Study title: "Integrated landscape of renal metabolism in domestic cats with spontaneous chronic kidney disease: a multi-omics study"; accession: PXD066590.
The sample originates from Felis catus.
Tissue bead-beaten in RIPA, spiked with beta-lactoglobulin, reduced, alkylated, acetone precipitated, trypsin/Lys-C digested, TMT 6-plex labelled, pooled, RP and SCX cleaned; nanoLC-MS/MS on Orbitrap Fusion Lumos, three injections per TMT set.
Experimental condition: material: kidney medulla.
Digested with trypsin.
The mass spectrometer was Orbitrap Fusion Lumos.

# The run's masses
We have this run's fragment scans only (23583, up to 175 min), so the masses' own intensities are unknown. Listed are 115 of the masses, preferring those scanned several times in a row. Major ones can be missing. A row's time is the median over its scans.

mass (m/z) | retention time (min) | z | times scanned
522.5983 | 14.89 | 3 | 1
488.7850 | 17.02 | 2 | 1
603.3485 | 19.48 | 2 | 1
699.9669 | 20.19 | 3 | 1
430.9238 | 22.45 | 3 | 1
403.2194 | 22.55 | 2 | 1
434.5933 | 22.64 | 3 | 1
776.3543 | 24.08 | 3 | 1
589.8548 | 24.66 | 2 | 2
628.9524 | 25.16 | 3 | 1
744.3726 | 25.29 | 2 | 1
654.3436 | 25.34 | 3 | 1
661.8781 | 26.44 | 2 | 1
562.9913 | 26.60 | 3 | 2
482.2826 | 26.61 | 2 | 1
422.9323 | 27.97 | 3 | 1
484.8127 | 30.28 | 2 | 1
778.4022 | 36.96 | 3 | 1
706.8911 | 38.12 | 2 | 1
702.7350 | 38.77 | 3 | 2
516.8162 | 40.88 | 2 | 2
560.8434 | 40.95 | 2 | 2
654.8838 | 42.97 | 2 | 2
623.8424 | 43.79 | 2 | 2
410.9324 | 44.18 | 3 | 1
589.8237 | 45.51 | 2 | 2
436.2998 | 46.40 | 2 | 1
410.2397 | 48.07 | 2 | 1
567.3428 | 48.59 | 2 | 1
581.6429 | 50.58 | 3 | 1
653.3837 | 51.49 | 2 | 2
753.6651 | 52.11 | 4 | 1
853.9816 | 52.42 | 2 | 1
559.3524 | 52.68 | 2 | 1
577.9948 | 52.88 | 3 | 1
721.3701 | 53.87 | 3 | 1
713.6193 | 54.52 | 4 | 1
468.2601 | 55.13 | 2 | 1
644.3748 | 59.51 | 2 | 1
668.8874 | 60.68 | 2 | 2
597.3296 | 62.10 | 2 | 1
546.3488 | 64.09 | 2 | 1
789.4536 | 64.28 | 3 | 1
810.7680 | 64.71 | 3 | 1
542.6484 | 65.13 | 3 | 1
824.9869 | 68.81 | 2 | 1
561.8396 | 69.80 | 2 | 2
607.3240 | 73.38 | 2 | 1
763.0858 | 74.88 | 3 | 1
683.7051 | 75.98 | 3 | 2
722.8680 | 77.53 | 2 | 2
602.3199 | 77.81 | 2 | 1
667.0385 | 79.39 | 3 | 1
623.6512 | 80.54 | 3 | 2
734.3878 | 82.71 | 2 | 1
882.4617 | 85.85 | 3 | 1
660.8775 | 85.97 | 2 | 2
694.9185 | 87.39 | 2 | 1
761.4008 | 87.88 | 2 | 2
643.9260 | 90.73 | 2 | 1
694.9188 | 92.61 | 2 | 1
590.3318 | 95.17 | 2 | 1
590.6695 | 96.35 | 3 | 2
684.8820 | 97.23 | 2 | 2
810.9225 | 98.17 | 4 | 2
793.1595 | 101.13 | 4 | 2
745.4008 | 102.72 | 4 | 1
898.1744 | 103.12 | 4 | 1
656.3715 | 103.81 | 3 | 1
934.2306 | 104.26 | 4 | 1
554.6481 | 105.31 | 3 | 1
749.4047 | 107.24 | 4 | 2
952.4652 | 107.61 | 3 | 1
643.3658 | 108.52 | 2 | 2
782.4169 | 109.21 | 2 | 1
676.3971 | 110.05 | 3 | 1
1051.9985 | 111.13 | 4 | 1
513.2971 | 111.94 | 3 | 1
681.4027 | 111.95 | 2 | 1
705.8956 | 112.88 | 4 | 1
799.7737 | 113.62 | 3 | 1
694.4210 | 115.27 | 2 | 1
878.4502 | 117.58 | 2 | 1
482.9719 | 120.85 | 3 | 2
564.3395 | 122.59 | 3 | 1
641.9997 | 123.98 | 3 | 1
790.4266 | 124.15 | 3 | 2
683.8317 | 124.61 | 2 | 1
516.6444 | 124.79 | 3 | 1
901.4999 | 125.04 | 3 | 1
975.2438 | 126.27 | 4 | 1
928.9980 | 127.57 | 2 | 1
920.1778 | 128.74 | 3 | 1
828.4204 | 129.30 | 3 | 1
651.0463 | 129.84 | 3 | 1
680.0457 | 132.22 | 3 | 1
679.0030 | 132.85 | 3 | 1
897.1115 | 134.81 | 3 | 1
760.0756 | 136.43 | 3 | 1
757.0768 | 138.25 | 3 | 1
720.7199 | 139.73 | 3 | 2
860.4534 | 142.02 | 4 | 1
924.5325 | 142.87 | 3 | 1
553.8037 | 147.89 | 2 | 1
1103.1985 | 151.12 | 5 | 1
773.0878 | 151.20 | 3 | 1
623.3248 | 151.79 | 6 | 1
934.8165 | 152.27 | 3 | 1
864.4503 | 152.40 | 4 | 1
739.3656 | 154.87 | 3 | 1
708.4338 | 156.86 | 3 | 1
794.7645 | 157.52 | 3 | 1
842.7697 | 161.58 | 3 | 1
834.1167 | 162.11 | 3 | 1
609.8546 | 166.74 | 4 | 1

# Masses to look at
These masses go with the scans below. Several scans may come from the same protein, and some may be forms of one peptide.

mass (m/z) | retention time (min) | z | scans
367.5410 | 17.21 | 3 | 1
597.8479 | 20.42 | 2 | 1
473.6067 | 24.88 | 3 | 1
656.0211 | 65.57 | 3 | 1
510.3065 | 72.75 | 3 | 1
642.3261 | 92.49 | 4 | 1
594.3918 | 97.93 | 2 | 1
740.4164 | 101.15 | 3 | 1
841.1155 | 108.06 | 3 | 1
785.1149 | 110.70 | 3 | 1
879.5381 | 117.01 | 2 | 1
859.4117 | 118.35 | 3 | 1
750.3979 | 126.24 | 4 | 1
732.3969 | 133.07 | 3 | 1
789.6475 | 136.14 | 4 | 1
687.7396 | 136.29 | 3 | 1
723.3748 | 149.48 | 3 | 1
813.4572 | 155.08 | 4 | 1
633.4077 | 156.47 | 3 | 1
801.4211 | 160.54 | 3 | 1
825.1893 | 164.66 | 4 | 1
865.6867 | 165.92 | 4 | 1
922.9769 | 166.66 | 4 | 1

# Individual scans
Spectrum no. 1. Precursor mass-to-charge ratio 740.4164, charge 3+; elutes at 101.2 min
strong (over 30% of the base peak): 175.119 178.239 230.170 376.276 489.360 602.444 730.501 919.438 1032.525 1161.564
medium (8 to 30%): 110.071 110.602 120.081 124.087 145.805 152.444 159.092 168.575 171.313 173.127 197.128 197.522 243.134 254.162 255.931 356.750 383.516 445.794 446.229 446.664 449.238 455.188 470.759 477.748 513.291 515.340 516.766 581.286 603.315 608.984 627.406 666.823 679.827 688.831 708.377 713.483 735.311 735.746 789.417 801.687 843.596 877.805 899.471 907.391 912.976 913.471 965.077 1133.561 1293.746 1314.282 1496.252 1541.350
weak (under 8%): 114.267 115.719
Annotation: y1 +K(tmt) (376.276); y2 +I (489.360); y3 +L (602.444); y4 +Q (730.501); b2 +RP (254.162); b11 (919.438); b12 +L (1032.525); b12^2 (516.766); b13 +E (1161.564); b13^2 (581.286); b15^2 +NT (688.831); y4-17 (713.483); b15-18^2 (679.827); EL internal (243.134); PGGGGE internal (455.188); cleaved tag (230.170)
Peptide: RPPGGPGGGGELENTLQLIK(tmt), probable, 90%
Source protein: Olfactomedin like 3 (OLFML3, A0ABI8ADT0)

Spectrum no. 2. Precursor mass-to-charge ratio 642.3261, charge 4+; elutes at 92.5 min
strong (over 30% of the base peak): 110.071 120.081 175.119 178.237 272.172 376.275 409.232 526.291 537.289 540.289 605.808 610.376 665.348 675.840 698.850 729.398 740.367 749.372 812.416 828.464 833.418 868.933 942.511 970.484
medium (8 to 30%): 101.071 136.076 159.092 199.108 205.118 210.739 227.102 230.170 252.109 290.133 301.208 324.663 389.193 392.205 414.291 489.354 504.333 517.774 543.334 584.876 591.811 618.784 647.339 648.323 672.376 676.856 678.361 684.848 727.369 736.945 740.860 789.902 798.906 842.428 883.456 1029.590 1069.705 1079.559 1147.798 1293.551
Annotation: y1 +R (175.119); y2 +P (272.172); y3 +H (409.232); y3^2 (205.118); y4 +Q (537.289); y5 +Q (665.348); y6 +F (812.416); y7 +A (883.456); y8 +S (970.484); b1 +(tmt)-A (301.208); b2 +I (414.291); b3 +E (543.334); b4 +E (672.376); b5 +G (729.398); b6 +V (828.464); b7 +N (942.511); b8 +H (1079.559); b8^2 (540.289); b9^2 +M (605.808); b10^2 +W (698.850); b11^2 +T (749.372); b12^2 +V (798.906); b13^2 +S (842.428); y3-17 (392.205); y5-17 (648.323); y5-17^2 (324.663); b11-18^2 (740.367); b11-17^2 (740.860); b12-18^2 (789.902); b13-18^2 (833.418); b14-18^2 (868.933); NH internal (252.109); immonium Q (101.071); immonium H (110.071); immonium F (120.081); immonium W (159.092); cleaved tag (230.170)
Peptide: (tmt)-AIEEGVNHMWTVSAFQQHPR, secure, 99%
Source protein: Glucosamine-6-phosphate isomerase (GNPDA2, A0ABI7XUD9)

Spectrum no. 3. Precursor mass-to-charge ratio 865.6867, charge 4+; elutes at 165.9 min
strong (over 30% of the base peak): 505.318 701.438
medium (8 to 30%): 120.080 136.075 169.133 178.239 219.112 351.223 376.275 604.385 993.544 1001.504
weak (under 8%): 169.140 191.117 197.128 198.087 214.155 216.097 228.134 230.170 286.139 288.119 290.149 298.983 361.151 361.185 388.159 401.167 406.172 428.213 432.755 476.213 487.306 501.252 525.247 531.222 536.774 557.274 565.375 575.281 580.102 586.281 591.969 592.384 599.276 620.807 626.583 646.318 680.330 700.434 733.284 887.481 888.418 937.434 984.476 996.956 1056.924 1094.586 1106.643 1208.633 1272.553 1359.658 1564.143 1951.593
Annotation: y1 +K(tmt) (376.275); y2 +E (505.318); y3 +V (604.385); y4 +P (701.438); y4^2 (351.223); y5^2 +Y (432.755); y6 +E (993.544); y7 +T (1094.586); y8 +N (1208.633); b2 +AF (219.112); b3 +A (290.149); b4 +A (361.185); b5 +D (476.213); b6 +V (575.281); b7 +A (646.318); b9 +NQ (888.418); b10 +L (1001.504); b14 (1359.658); y2-18 (487.306); b6-18 (557.274); b10-17 (984.476); a2 (191.117); PV-28 internal (169.133); PV internal (197.128); NT-18 internal (198.087); NT internal (216.097); VQ internal (228.134); ADV internal (286.139); ATD internal (288.119); SGFN internal (406.172); immonium F (120.080); immonium Y (136.075); cleaved tag (230.170)
Peptide: AFAADVANQLATDAVQIFGGSGFNTEYPVEK(tmt), secure, 99%
Source protein: Medium-chain specific acyl-CoA dehydrogenase, mitochondrial (ALDH1A3, A0ABI7Y1A1)

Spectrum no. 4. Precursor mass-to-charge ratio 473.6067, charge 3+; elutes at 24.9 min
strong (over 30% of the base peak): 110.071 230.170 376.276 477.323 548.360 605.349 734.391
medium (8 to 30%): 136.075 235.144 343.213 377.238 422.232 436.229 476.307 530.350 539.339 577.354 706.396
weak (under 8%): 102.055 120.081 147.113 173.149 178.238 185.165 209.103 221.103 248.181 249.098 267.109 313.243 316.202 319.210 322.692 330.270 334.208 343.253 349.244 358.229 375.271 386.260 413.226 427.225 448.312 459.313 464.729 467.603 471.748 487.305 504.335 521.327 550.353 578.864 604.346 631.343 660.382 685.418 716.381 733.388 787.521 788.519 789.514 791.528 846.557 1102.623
Annotation: y1 +K(tmt) (376.276); y2 +T (477.323); y3 +A (548.360); y4 +H (685.418); y4^2 (343.213); b1 +(tmt)-F (377.238); b2 +V (476.307); b3 +E (605.349); b4 +E (734.391); b5^2 +H (436.229); b6^2 +A (471.748); y2-18 (459.313); y3-18 (530.350); y4-18^2 (334.208); b4-18 (716.381); b5-18^2 (427.225); a1 (349.244); a2 (448.312); a3 (577.354); a4 (706.396); p-18^3 (467.603); HA internal (209.103); EH-18 internal (249.098); EH internal (267.109); immonium E (102.055); immonium H (110.071); immonium F (120.081); cleaved tag (230.170)
Peptide: (tmt)-FVEEHATK(tmt), secure, 99%
Source protein: Protein disulfide-isomerase (PDIA4, A0ABI8A4T8)

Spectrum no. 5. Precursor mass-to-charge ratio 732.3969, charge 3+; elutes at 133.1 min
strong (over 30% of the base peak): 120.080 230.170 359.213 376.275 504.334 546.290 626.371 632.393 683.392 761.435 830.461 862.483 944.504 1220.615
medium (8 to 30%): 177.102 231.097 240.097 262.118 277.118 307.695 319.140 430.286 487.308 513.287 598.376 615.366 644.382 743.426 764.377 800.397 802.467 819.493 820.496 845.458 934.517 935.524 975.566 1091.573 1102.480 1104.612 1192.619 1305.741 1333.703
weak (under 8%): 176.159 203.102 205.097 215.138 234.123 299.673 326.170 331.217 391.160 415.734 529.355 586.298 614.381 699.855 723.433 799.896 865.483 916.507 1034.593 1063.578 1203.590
Annotation: y1 +K(tmt) (376.275); y2 +Q (504.334); y3 +Q (632.393); y4 +E (761.435); y5 +T (862.483); y6 +L (975.566); y7 +E (1104.612); b1 +(tmt)-E (359.213); b3 +PG (513.287); b4 +L (626.371); b5 +G (683.392); b6 +F (830.461); b7 +N (944.504); b8 +F (1091.573); b9 +E (1220.615); b10 +L (1333.703); y2-17 (487.308); y3-18 (614.381); y3-17 (615.366); y4-18 (743.426); y5-17 (845.458); b9-17 (1203.590); a1 (331.217); a4 (598.376); a6 (802.467); a7 (916.507); a8 (1063.578); a9 (1192.619); GF-28 internal (177.102); TE-28 internal (203.102); GF internal (205.097); LT internal (215.138); TE internal (231.097); FN-28 internal (234.123); FN internal (262.118); FE internal (277.118); GFN internal (319.140); NFE internal (391.160); PGLGFN internal (586.298); immonium F (120.080); cleaved tag (230.170)
Peptide: (tmt)-EPGLGFNFELTEQQK(tmt), secure, 99%
Source protein: Medium-chain specific acyl-CoA dehydrogenase, mitochondrial (ALDH1A3, A0ABI7Y1A1)

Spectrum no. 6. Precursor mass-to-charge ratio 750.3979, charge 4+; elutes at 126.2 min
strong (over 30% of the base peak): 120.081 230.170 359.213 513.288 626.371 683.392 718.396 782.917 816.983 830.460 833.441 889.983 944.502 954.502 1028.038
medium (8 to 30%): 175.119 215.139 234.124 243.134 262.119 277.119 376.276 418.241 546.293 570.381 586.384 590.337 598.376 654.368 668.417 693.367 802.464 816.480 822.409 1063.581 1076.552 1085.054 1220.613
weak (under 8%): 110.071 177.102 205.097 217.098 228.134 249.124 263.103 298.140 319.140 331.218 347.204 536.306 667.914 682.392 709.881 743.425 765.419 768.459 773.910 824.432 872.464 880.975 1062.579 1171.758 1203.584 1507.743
Relative to scan 5, the neutral mass is about 803.39 Da heavier. Recurring here: that scan's b1, b3, b4, b5, b6, b7 and b9.
Annotation: y1 +R (175.119); y3 +TA (347.204); y4 +A (418.241); y6 +FQ (693.367); y7 +E (822.409); y8^2 +K(tmt) (590.337); y9^2 +Q (654.368); y10^2 +Q (718.396); y11^2 +E (782.917); y12^2 +T (833.441); y13^2 +L (889.983); y14^2 +E (954.502); y15^2 +F (1028.038); y16^2 +N (1085.054); b1 +(tmt)-E (359.213); b3 +PG (513.288); b4 +L (626.371); b5 +G (683.392); b6 +F (830.460); b7 +N (944.502); b9 +FE (1220.613); y10-17^2 (709.881); y11-18^2 (773.910); y12-18^2 (824.432); y13-18^2 (880.975); y16-17^2 (1076.552); b9-17 (1203.584); a1 (331.218); a4 (598.376); a6 (802.464); GF-28 internal (177.102); GF internal (205.097); LT internal (215.139); GLG internal (228.134); FN-28 internal (234.124); EL internal (243.134); FE-28 internal (249.124); FN internal (262.119); FE internal (277.119); GFN internal (319.140); EQQK(tmt) internal (743.425); immonium F (120.081); cleaved tag (230.170)
Peptide: (tmt)-EPGLGFNFELTEQQK(tmt)EFQATAR, secure, 99%
Source protein: Medium-chain specific acyl-CoA dehydrogenase, mitochondrial (ALDH1A3, A0ABI7Y1A1)

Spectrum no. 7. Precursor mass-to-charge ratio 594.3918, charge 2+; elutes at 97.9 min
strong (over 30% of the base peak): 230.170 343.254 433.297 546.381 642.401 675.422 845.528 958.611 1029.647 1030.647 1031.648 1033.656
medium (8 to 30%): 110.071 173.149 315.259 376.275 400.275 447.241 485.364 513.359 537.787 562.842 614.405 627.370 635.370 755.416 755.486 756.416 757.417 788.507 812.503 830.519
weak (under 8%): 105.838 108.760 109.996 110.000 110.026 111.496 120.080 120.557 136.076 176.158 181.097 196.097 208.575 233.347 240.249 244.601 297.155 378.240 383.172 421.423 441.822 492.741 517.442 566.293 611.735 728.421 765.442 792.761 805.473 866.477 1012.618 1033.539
Annotation: y1 +K(tmt) (376.275); y2 +G (433.297); y3 +L (546.381); y4 +E (675.422); y5 +L (788.507); y6 +G (845.528); b1 +(tmt)-L (343.254); b2 +G (400.275); b3 +L (513.359); b4 +E (642.401); b5 +L (755.486); b6 +G (812.503); a1 (315.259); a3 (485.364); a4 (614.405); cleaved tag (230.170)
Peptide: (tmt)-LGLELGK(tmt), secure, 99%
Source protein: ribose-phosphate diphosphokinase (PRPS2, A0ABI7VWH9)

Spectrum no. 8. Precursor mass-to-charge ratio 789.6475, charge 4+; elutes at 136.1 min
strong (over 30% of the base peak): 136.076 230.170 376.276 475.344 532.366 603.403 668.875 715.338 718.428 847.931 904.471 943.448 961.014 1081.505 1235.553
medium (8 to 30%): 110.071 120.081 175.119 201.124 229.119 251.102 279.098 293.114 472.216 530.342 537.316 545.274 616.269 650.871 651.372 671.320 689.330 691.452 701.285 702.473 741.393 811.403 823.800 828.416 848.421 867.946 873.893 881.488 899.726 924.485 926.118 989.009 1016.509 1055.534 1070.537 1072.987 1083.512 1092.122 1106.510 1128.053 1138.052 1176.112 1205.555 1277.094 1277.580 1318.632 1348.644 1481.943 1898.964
Annotation: y1 +K(tmt) (376.276); y2 +V (475.344); y3 +G (532.366); y4 +A (603.403); y5 +D (718.428); y6 +Y (881.488); y10^2 (668.875); y13^2 +DQD (847.931); y14^2 +I (904.471); y15^2 +L (961.014); b4 (472.216); b6 +GS (616.269); b7 +V (715.338); b8 +I (828.416); b9 +D (943.448); b10 +Y (1106.510); b11 +E (1235.553); b12 +L (1348.644); b19^2 (1081.505); b20^2 +L (1138.052); b22^2 +YD (1277.094); b19-17^2 (1072.987); ID-28 internal (201.124); ID internal (229.119); DY-28 internal (251.102); DY internal (279.098); YE internal (293.114); immonium Y (136.076); cleaved tag (230.170)
Peptide: RAEDGSVIDYELIDQDARDLYDAGVK(tmt), secure, 99%
Source protein: Annexin (ANXA2, A0ABI8A2K9)

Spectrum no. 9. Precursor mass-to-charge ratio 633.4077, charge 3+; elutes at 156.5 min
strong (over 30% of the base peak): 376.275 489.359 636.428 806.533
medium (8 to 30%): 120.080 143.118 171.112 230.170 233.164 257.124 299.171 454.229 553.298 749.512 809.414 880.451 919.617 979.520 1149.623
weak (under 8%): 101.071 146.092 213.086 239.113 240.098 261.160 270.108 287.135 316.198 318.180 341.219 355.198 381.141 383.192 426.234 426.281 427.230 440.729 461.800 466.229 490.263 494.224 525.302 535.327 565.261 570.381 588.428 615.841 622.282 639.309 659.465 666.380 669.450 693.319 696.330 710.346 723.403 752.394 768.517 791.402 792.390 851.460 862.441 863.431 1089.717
Annotation: y1 +K(tmt) (376.275); y2 +L (489.359); y3 +V (588.428); y4 +A (659.465); b3 +(tmt)-IVQ (570.381); b4 +V (669.450); b5 +V (768.517); AVAV internal (341.219); immonium Q (101.071); cleaved tag (230.170)
Peptide: (tmt)-IVQVVTAEAVAVLK(tmt), secure, 99%
Source protein: Microtubule-associated protein (MAP2, A0ABI7YUH5)

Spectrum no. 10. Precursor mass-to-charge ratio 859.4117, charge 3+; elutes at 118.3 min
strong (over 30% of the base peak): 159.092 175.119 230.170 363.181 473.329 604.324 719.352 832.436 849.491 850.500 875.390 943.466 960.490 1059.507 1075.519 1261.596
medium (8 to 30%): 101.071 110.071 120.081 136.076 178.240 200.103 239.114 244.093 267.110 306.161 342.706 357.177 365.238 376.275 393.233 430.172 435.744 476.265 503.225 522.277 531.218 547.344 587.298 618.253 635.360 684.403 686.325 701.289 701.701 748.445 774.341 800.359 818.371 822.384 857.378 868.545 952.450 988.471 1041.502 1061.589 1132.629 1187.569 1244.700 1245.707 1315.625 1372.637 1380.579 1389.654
Annotation: nothing assigned
Peptide: unidentified

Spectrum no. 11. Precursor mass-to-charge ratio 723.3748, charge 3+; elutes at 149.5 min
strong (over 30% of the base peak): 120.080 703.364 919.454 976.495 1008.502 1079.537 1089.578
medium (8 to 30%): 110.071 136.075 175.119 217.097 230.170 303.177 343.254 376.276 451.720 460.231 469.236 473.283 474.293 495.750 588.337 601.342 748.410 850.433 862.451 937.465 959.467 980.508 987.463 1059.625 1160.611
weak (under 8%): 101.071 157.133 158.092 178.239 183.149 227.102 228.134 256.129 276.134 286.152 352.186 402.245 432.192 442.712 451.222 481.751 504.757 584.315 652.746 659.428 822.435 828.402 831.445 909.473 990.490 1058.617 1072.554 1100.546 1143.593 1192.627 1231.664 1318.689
Annotation: y1 +R (175.119); y2 +Q (303.177); y3 +V (402.245); y4 +A (473.283); y5 +Q (601.342); y6 +F (748.410); y7 +N (862.451); y8 +N (976.495); y9 +L (1089.578); y10 +A (1160.611); y12 +SA (1318.689); b1 +(tmt)-L (343.254); b2 +M (474.293); b3 +N (588.337); b4 +D (703.364); b5 +F (850.433); b6 +S (937.465); b7 +A (1008.502); b8 +A (1079.537); b9 +L (1192.627); y1-17 (158.092); y2-17 (286.152); y5-17 (584.315); y8-17 (959.467); y9-17 (1072.554); y10-17 (1143.593); b6-18 (919.454); b7-18 (990.490); a5 (822.435); a6 (909.473); a7 (980.508); LN internal (228.134); FQ internal (276.134); immonium Q (101.071); immonium F (120.080); cleaved tag (230.170)
Peptide: (tmt)-LMNDFSAALNNFQAVQR, secure, 99%
Source protein: t-SNARE coiled-coil homology domain-containing protein (STX12, A0ABI7YZ35)

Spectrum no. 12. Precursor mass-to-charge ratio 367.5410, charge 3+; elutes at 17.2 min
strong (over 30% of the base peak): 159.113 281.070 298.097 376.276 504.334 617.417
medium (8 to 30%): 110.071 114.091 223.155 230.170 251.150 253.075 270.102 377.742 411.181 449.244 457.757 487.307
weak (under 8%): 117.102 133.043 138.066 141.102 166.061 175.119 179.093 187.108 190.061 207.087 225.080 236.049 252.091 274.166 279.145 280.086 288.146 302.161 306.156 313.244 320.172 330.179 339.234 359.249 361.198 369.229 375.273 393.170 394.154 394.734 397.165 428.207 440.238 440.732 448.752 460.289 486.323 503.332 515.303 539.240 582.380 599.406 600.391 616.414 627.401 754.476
Annotation: y1 +K(tmt) (376.276); y2 +Q (504.334); y3 +L (617.417); y4 +H (754.476); y4^2 (377.742); y5^2 +C(cam) (457.757); b2 +SV (187.108); y1-17 (359.249); y2-18 (486.323); y2-17 (487.307); y3-18 (599.406); y3-17 (600.391); y4-17^2 (369.229); y5-17^2 (449.244); a2 (159.113); HL-28 internal (223.155); HL internal (251.150); C(cam)H-28 internal (270.102); C(cam)H internal (298.097); VC(cam)H internal (397.165); C(cam)HL internal (411.181); C(cam)HLQ internal (539.240); immonium H (110.071); immonium C(cam) (133.043); cleaved tag (230.170)
Peptide: SVC(cam)HLQK(tmt), secure, 99%
Source protein: Annexin (ANXA2, A0ABI8A2K9)

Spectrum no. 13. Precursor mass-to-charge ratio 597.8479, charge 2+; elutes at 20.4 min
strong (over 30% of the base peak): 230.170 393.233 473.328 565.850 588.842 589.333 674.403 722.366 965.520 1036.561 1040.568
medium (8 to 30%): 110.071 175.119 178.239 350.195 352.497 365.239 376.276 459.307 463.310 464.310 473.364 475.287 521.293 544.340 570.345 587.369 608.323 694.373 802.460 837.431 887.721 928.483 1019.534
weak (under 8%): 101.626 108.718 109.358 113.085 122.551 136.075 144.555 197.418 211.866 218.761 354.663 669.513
Annotation: nothing assigned
Peptide: unassigned

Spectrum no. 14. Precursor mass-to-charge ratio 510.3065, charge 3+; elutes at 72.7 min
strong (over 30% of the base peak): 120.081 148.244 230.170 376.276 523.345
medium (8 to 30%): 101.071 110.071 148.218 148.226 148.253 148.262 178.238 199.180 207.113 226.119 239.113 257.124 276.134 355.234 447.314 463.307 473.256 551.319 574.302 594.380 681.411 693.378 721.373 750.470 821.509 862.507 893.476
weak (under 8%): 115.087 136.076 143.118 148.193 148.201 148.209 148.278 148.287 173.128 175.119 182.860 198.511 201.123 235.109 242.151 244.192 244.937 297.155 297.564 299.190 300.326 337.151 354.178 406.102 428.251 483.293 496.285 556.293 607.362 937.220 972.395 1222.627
Annotation: y1 +K(tmt) (376.276); y2 +F (523.345); y5 +GGI (750.470); y6 +A (821.509); b3 +LLQ (355.234); b4 +Q (483.293); b9 (893.476); a2 (199.180); QAG internal (257.124); PQA internal (297.155); QQP internal (354.178); immonium Q (101.071); immonium F (120.081); cleaved tag (230.170)
Peptide: LLQQPQAGGIFK(tmt), secure, 99%
Source protein: Regucalcin (RGN, A0ABI7W8U4)

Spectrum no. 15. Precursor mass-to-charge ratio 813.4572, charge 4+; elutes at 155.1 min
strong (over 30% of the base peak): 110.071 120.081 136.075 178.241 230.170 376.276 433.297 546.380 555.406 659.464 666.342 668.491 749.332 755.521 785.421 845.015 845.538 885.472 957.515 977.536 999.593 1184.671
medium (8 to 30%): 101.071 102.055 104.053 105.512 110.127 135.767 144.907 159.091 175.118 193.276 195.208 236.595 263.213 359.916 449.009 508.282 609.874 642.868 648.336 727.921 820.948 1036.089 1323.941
Annotation: y1 +K(tmt) (376.276); y2 +G (433.297); y3 +I (546.380); y4 +L (659.464); y5 +W (845.538); y9^2 (642.868); y11^2 +GL (727.921); y13^2 +AD (820.948); y14^2 +E (885.472); y16^2 +LA (977.536); b3 +(tmt)-VLL (555.406); b4 +L (668.491); b5 +S (755.521); b7 +ED (999.593); b9 +GQ (1184.671); immonium Q (101.071); immonium E (102.055); immonium H (110.071); immonium W (159.091); cleaved tag (230.170)
Peptide: (tmt)-VLLLSEDGQILAEADGLSTNHWLIGK(tmt), secure, 99%
Source protein: N-acetyl-D-glucosamine kinase (NAGK, A0ABI7XNZ7)

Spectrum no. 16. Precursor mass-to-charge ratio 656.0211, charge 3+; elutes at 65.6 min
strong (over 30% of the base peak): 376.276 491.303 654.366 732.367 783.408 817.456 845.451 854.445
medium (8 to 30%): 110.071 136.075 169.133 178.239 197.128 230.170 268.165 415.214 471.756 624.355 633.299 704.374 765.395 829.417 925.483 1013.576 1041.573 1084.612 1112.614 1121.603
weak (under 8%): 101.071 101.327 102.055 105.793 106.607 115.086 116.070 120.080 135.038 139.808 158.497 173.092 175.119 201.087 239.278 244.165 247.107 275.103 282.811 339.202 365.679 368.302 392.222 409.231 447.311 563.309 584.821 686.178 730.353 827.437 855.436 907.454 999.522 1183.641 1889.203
Annotation: y1 +K(tmt) (376.276); y2 +D (491.303); y3 +Y (654.366); y4 +E (783.408); y5 +A (854.445); y6 +A (925.483); y8 +PV (1121.603); b5 (633.299); b6 +V (732.367); b7 +I (845.451); b8^2 +P (471.756); b9 +V (1041.573); b10 +A (1112.614); b11 +A (1183.641); y4-18 (765.395); b7-18 (827.437); a6 (704.374); a7 (817.456); a9 (1013.576); a10 (1084.612); PV-28 internal (169.133); AE-28 internal (173.092); PV internal (197.128); AE internal (201.087); PVA internal (268.165); PVAA internal (339.202); immonium E (102.055); immonium F (120.080); immonium Y (136.075); cleaved tag (230.170)
Peptide: FAREEVIPVAAEYDK(tmt), secure, 99%
Source protein: Medium-chain specific acyl-CoA dehydrogenase, mitochondrial (ALDH1A3, A0ABI7Y1A1)

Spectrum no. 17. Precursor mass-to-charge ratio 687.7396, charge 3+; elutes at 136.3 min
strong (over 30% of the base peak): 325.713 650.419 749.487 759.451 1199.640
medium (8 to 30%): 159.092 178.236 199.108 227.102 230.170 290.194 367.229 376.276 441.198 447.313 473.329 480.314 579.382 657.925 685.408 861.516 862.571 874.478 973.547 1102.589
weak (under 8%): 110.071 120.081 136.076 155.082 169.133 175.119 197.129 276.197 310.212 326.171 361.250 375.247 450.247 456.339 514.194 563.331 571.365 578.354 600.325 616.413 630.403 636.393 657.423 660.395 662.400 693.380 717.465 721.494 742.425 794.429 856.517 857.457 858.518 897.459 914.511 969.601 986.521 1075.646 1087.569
Annotation: y1 +R (175.119); y3 +FQ (450.247); y4 +L (563.331); y5 +V (662.400); y6 +P (759.451); y7 +D (874.478); y8 +V (973.547); y9 +E (1102.589); y10 +P (1199.640); y10^2 (600.325); b1 +(tmt)-H (367.229); b2 +I (480.314); b3 +V (579.382); b3^2 (290.194); b4 +A (650.419); b4^2 (325.713); b5 +V (749.487); b5^2 (375.247); b6 +L (862.571); y6-17 (742.425); y7-17 (857.457); a5 (721.494); PV-28 internal (169.133); PV internal (197.129); PE-28 internal (199.108); PE internal (227.102); VLP internal (310.212); PEV internal (326.171); PEVD internal (441.198); immonium H (110.071); immonium F (120.081); cleaved tag (230.170)
Peptide: (tmt)-HIVAVLPEVDPVLFQR, secure, 99%
Source protein: N-acetyl-D-glucosamine kinase (NAGK, A0ABI7XNZ7)

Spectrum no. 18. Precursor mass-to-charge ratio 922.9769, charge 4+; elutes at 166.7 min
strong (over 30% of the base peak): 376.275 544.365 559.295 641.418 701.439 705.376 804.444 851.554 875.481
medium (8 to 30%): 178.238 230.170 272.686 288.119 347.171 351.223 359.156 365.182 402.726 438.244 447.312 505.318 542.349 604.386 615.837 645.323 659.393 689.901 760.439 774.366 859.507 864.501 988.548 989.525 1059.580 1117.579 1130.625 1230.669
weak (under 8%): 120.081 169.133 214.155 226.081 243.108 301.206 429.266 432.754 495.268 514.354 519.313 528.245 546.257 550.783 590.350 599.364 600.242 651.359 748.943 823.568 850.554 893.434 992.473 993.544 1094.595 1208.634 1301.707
Against scan 3, this peptide measures about 229.16 Da heavier. Shared peaks include scan 3's y2, y3, y4, y4^2, y5^2, y6, y7 and y8. Shifted by that mass: that scan's b3 to 519.313, b4 to 590.350, b5 to 705.376, b6 to 804.444, b7 to 875.481.
Annotation: y1 +K(tmt) (376.275); y2 +E (505.318); y3 +V (604.386); y4 +P (701.439); y4^2 (351.223); y5 +Y (864.501); y5^2 (432.754); y6 +E (993.544); y7 +T (1094.595); y8 +N (1208.634); b1 +(tmt)-A (301.206); b3 +FA (519.313); b4 +A (590.350); b5 +D (705.376); b6 +V (804.444); b7 +A (875.481); b8 +N (989.525); b9 +Q (1117.579); b10 +L (1230.669); b11 +A (1301.707); NQ internal (243.108); ATD internal (288.119); ATDA internal (359.156); immonium F (120.081); cleaved tag (230.170)
Peptide: (tmt)-AFAADVANQLATDAVQIFGGSGFNTEYPVEK(tmt), secure, 99%
Source protein: Medium-chain specific acyl-CoA dehydrogenase, mitochondrial (ALDH1A3, A0ABI7Y1A1)
Apparently also in the isolation window: (tmt)-AQLVPLPPSTYVEFAVAATDC(cam)VAAEVTDPAK(tmt) (4+, m/z 922.99): b2 (429.266); y2 (447.312); b3 (542.349); y3 (544.365); b4 (641.418); y4 (659.393); y5 (760.439); b6 (851.554); y6 (859.507); y7 (988.548); y8 (1059.580); y9 (1130.625)

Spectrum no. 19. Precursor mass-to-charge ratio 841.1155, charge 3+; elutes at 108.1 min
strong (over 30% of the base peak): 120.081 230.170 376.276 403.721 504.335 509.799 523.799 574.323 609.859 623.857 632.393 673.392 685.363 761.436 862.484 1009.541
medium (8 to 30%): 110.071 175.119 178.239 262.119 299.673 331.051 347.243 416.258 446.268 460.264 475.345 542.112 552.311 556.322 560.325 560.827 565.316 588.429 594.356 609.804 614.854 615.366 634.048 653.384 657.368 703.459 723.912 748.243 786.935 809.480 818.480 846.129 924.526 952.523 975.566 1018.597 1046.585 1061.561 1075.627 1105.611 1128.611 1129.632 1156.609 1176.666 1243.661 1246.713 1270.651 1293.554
Compared with scan 5, this peptide measures about 326.16 Da heavier. The peaks in common include that scan's y1, y2, y3, y4, y5 and y6. Shifted by that mass: that scan's b1 to 685.363 (b6 here), b4 to 952.523 (b9 here), b5 to 1009.541 (b10 here), b6 to 1156.609 (b11 here), b7 to 1270.651 (b12 here).
Annotation: y1 +K(tmt) (376.276); y2 +Q (504.335); y3 +Q (632.393); y4 +E (761.436); y5 +T (862.484); y6 +L (975.566); y16^2 (1061.561); b5 (556.322); b6 +E (685.363); b9 +PGL (952.523); b10 +G (1009.541); b11 +F (1156.609); b12 +N (1270.651); y3-17 (615.366); a6 (657.368); a9 (924.526); a11 (1128.611); immonium F (120.081); cleaved tag (230.170)
Peptide: ASLQREPGLGFNFELTEQQK(tmt), secure, 99%
Source protein: Medium-chain specific acyl-CoA dehydrogenase, mitochondrial (ALDH1A3, A0ABI7Y1A1)

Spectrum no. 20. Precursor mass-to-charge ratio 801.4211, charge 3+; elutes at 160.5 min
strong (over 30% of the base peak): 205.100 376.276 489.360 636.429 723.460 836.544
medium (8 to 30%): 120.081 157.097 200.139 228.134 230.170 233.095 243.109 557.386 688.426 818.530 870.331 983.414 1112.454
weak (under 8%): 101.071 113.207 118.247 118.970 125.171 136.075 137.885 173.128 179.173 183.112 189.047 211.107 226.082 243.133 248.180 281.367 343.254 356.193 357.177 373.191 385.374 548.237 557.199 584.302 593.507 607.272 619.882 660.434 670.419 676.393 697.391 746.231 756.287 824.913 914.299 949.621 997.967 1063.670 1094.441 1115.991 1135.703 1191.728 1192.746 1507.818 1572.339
Annotation: y1 +K(tmt) (376.276); y2 +L (489.360); y3 +F (636.429); y4 +S (723.460); y5 +L (836.544); y6 +I (949.621); y7 +N (1063.670); y8 +Q (1191.728); b2 +TM (233.095); b7 (756.287); b8 +N (870.331); b9 +L (983.414); b10 +E (1112.454); y5-18 (818.530); b10-18 (1094.441); a2 (205.100); NL-28 internal (200.139); NL internal (228.134); QN internal (243.109); LE internal (243.133); QNI internal (356.193); NLE internal (357.177); immonium Q (101.071); immonium F (120.081); immonium Y (136.075); cleaved tag (230.170)
Peptide: TMADSSYNLEVQNILSFLK(tmt), secure, 99%
Source protein: PH domain-containing protein (FERMT2, A0ABI7WSG6)

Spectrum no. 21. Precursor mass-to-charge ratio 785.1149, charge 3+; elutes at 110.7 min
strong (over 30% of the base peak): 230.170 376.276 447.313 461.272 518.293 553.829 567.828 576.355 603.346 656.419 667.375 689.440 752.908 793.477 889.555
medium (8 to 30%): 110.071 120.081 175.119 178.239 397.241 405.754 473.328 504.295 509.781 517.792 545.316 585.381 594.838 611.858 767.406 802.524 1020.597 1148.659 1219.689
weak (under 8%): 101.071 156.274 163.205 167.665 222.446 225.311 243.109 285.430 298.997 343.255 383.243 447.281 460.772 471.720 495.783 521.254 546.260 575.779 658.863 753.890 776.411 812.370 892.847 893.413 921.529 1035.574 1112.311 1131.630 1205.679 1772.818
Annotation: y1 +K(tmt) (376.276); y2 +A (447.313); y3 +E (576.355); y4 +I (689.440); y5 +L (802.524); y6 +S (889.555); y7 +M (1020.597); y8 +Q (1148.659); y9 +A (1219.689); b1 +(tmt)-I (343.255); b3 +LE (585.381); b4 +A (656.419); b5 +H (793.477); b5^2 (397.241); b6 +Q (921.529); b6^2 (461.272); b7 +N (1035.574); b7^2 (518.293); b8^2 +V (567.828); b9 +A (1205.679); b9^2 (603.346); b10^2 +Q (667.375); b12^2 +MS (776.411); y8-17 (1131.630); b7-17^2 (509.781); b9-17^2 (594.838); b10-17^2 (658.863); b12-18^2 (767.406); QN internal (243.109); immonium Q (101.071); immonium H (110.071); cleaved tag (230.170)
Peptide: (tmt)-ILEAHQNVAQMSLIEAK(tmt), secure, 99%
Source protein: PH domain-containing protein (FERMT2, A0ABI7WSG6)

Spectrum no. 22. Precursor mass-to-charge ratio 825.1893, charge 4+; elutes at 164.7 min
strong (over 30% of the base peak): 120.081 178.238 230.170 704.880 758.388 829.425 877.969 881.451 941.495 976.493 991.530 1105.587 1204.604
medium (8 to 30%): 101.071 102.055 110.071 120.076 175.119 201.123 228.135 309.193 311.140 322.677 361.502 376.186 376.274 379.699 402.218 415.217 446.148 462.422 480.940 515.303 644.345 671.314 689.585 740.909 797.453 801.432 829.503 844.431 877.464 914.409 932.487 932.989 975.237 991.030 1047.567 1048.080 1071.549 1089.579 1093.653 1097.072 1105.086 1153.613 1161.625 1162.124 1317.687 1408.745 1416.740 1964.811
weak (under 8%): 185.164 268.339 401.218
Annotation: y1 +R (175.119); y5 (671.314); y7 +PL (881.451); y10^2 +QNK(tmt) (740.909); y11^2 +I (797.453); y12^2 +C(cam) (877.464); y13^2 +Q (941.495); y14^2 +V (991.030); y15^2 +L (1047.567); y16^2 +N(deam) (1105.086); y17^2 +L (1161.625); b2 +(tmt)-GD (402.218); b3 +L (515.303); b4 +E (644.345); b5 +N (758.388); b6 +A (829.425); b7 +F (976.493); b8 +L (1089.579); b9 +N(deam) (1204.604); b10 +L (1317.687); y13-18^2 (932.487); y13-17^2 (932.989); a6 (801.432); VQ internal (228.135); YF internal (311.140); FLN(deam) internal (376.186); immonium Q (101.071); immonium E (102.055); immonium F (120.081); cleaved tag (230.170); y16^2 13C (1105.587); y17^2 13C (1162.124)
Peptide: (tmt)-GDLENAFLN(deam)LVQC(cam)IQNK(tmt)PLYFADR, secure, 99%
Source protein: Annexin (ANXA2, A0ABI8A2K9)

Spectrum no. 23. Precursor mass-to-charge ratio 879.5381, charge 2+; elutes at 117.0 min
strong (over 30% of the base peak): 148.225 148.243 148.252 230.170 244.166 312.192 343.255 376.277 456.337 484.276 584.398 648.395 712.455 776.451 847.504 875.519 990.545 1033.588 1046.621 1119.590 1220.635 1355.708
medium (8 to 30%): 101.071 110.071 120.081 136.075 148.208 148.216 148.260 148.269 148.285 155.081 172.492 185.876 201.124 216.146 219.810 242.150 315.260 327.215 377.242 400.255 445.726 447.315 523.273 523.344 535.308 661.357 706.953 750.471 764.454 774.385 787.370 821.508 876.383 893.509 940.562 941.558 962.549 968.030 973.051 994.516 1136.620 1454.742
Relative to scan 14, this peptide measures about 229.16 Da heavier. The peaks in common include scan 14's y1, y2, y5 and y6. Shifted by that mass: scan 14's b3 to 584.398, b4 to 712.455.
Annotation: y1 +K(tmt) (376.277); y2 +F (523.344); y5 +GGI (750.471); y6 +A (821.508); y8 +PQ (1046.621); b1 +(tmt)-L (343.255); b2 +L (456.337); b3 +Q (584.398); b4 +Q (712.455); a1 (315.260); immonium Q (101.071); immonium F (120.081); cleaved tag (230.170)
Peptide: (tmt)-LLQQPQAGGIFK(tmt), secure, 99%
Source protein: Regucalcin (RGN, A0ABI7W8U4)

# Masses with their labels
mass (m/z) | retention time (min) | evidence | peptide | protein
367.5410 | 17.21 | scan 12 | SVC(cam)HLQK(tmt) | ANXA2
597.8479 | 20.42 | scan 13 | unknown | -
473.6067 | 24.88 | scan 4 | (tmt)-FVEEHATK(tmt) | PDIA4
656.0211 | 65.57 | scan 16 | FAREEVIPVAAEYDK(tmt) | ALDH1A3
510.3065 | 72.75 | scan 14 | LLQQPQAGGIFK(tmt) | RGN
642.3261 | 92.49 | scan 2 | (tmt)-AIEEGVNHMWTVSAFQQHPR | GNPDA2
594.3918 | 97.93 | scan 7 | (tmt)-LGLELGK(tmt) | PRPS2
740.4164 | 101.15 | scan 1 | RPPGGPGGGGELENTLQLIK(tmt) | OLFML3
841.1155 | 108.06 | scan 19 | ASLQREPGLGFNFELTEQQK(tmt) | ALDH1A3
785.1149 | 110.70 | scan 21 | (tmt)-ILEAHQNVAQMSLIEAK(tmt) | FERMT2
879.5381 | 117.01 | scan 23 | (tmt)-LLQQPQAGGIFK(tmt) | RGN
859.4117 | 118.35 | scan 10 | unknown | -
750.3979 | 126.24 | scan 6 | (tmt)-EPGLGFNFELTEQQK(tmt)EFQATAR | ALDH1A3
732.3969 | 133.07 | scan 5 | (tmt)-EPGLGFNFELTEQQK(tmt) | ALDH1A3
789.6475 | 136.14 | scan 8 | RAEDGSVIDYELIDQDARDLYDAGVK(tmt) | ANXA2
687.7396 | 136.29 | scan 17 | (tmt)-HIVAVLPEVDPVLFQR | NAGK
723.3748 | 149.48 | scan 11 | (tmt)-LMNDFSAALNNFQAVQR | STX12
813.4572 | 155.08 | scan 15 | (tmt)-VLLLSEDGQILAEADGLSTNHWLIGK(tmt) | NAGK
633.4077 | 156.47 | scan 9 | (tmt)-IVQVVTAEAVAVLK(tmt) | MAP2
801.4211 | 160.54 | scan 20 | TMADSSYNLEVQNILSFLK(tmt) | FERMT2
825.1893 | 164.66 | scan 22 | (tmt)-GDLENAFLN(deam)LVQC(cam)IQNK(tmt)PLYFADR | ANXA2
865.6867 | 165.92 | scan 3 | AFAADVANQLATDAVQIFGGSGFNTEYPVEK(tmt) | ALDH1A3
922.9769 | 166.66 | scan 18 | (tmt)-AFAADVANQLATDAVQIFGGSGFNTEYPVEK(tmt) | ALDH1A3

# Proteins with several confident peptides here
- Scans 3, 5, 6, 16, 18 and 19: 5 peptides of Medium-chain specific acyl-CoA dehydrogenase, mitochondrial (ALDH1A3, A0ABI7Y1A1). These scans cover residues 87-113, 115-129 and 419-449 of its 481 residues.
- Scans 8, 12 and 22: 3 peptides of Annexin (ANXA2, A0ABI8A2K9). These scans cover residues 187-212, 229-235 and 258-281 of its 347 residues.
- Scans 15 and 17: 2 peptides of N-acetyl-D-glucosamine kinase (NAGK, A0ABI7XNZ7). These scans cover residues 40-65 and 268-283 of its 367 residues.
- Scans 20 and 21: 2 peptides of PH domain-containing protein (FERMT2, A0ABI7WSG6). These scans cover residues 490-508 and 565-581 of its 706 residues.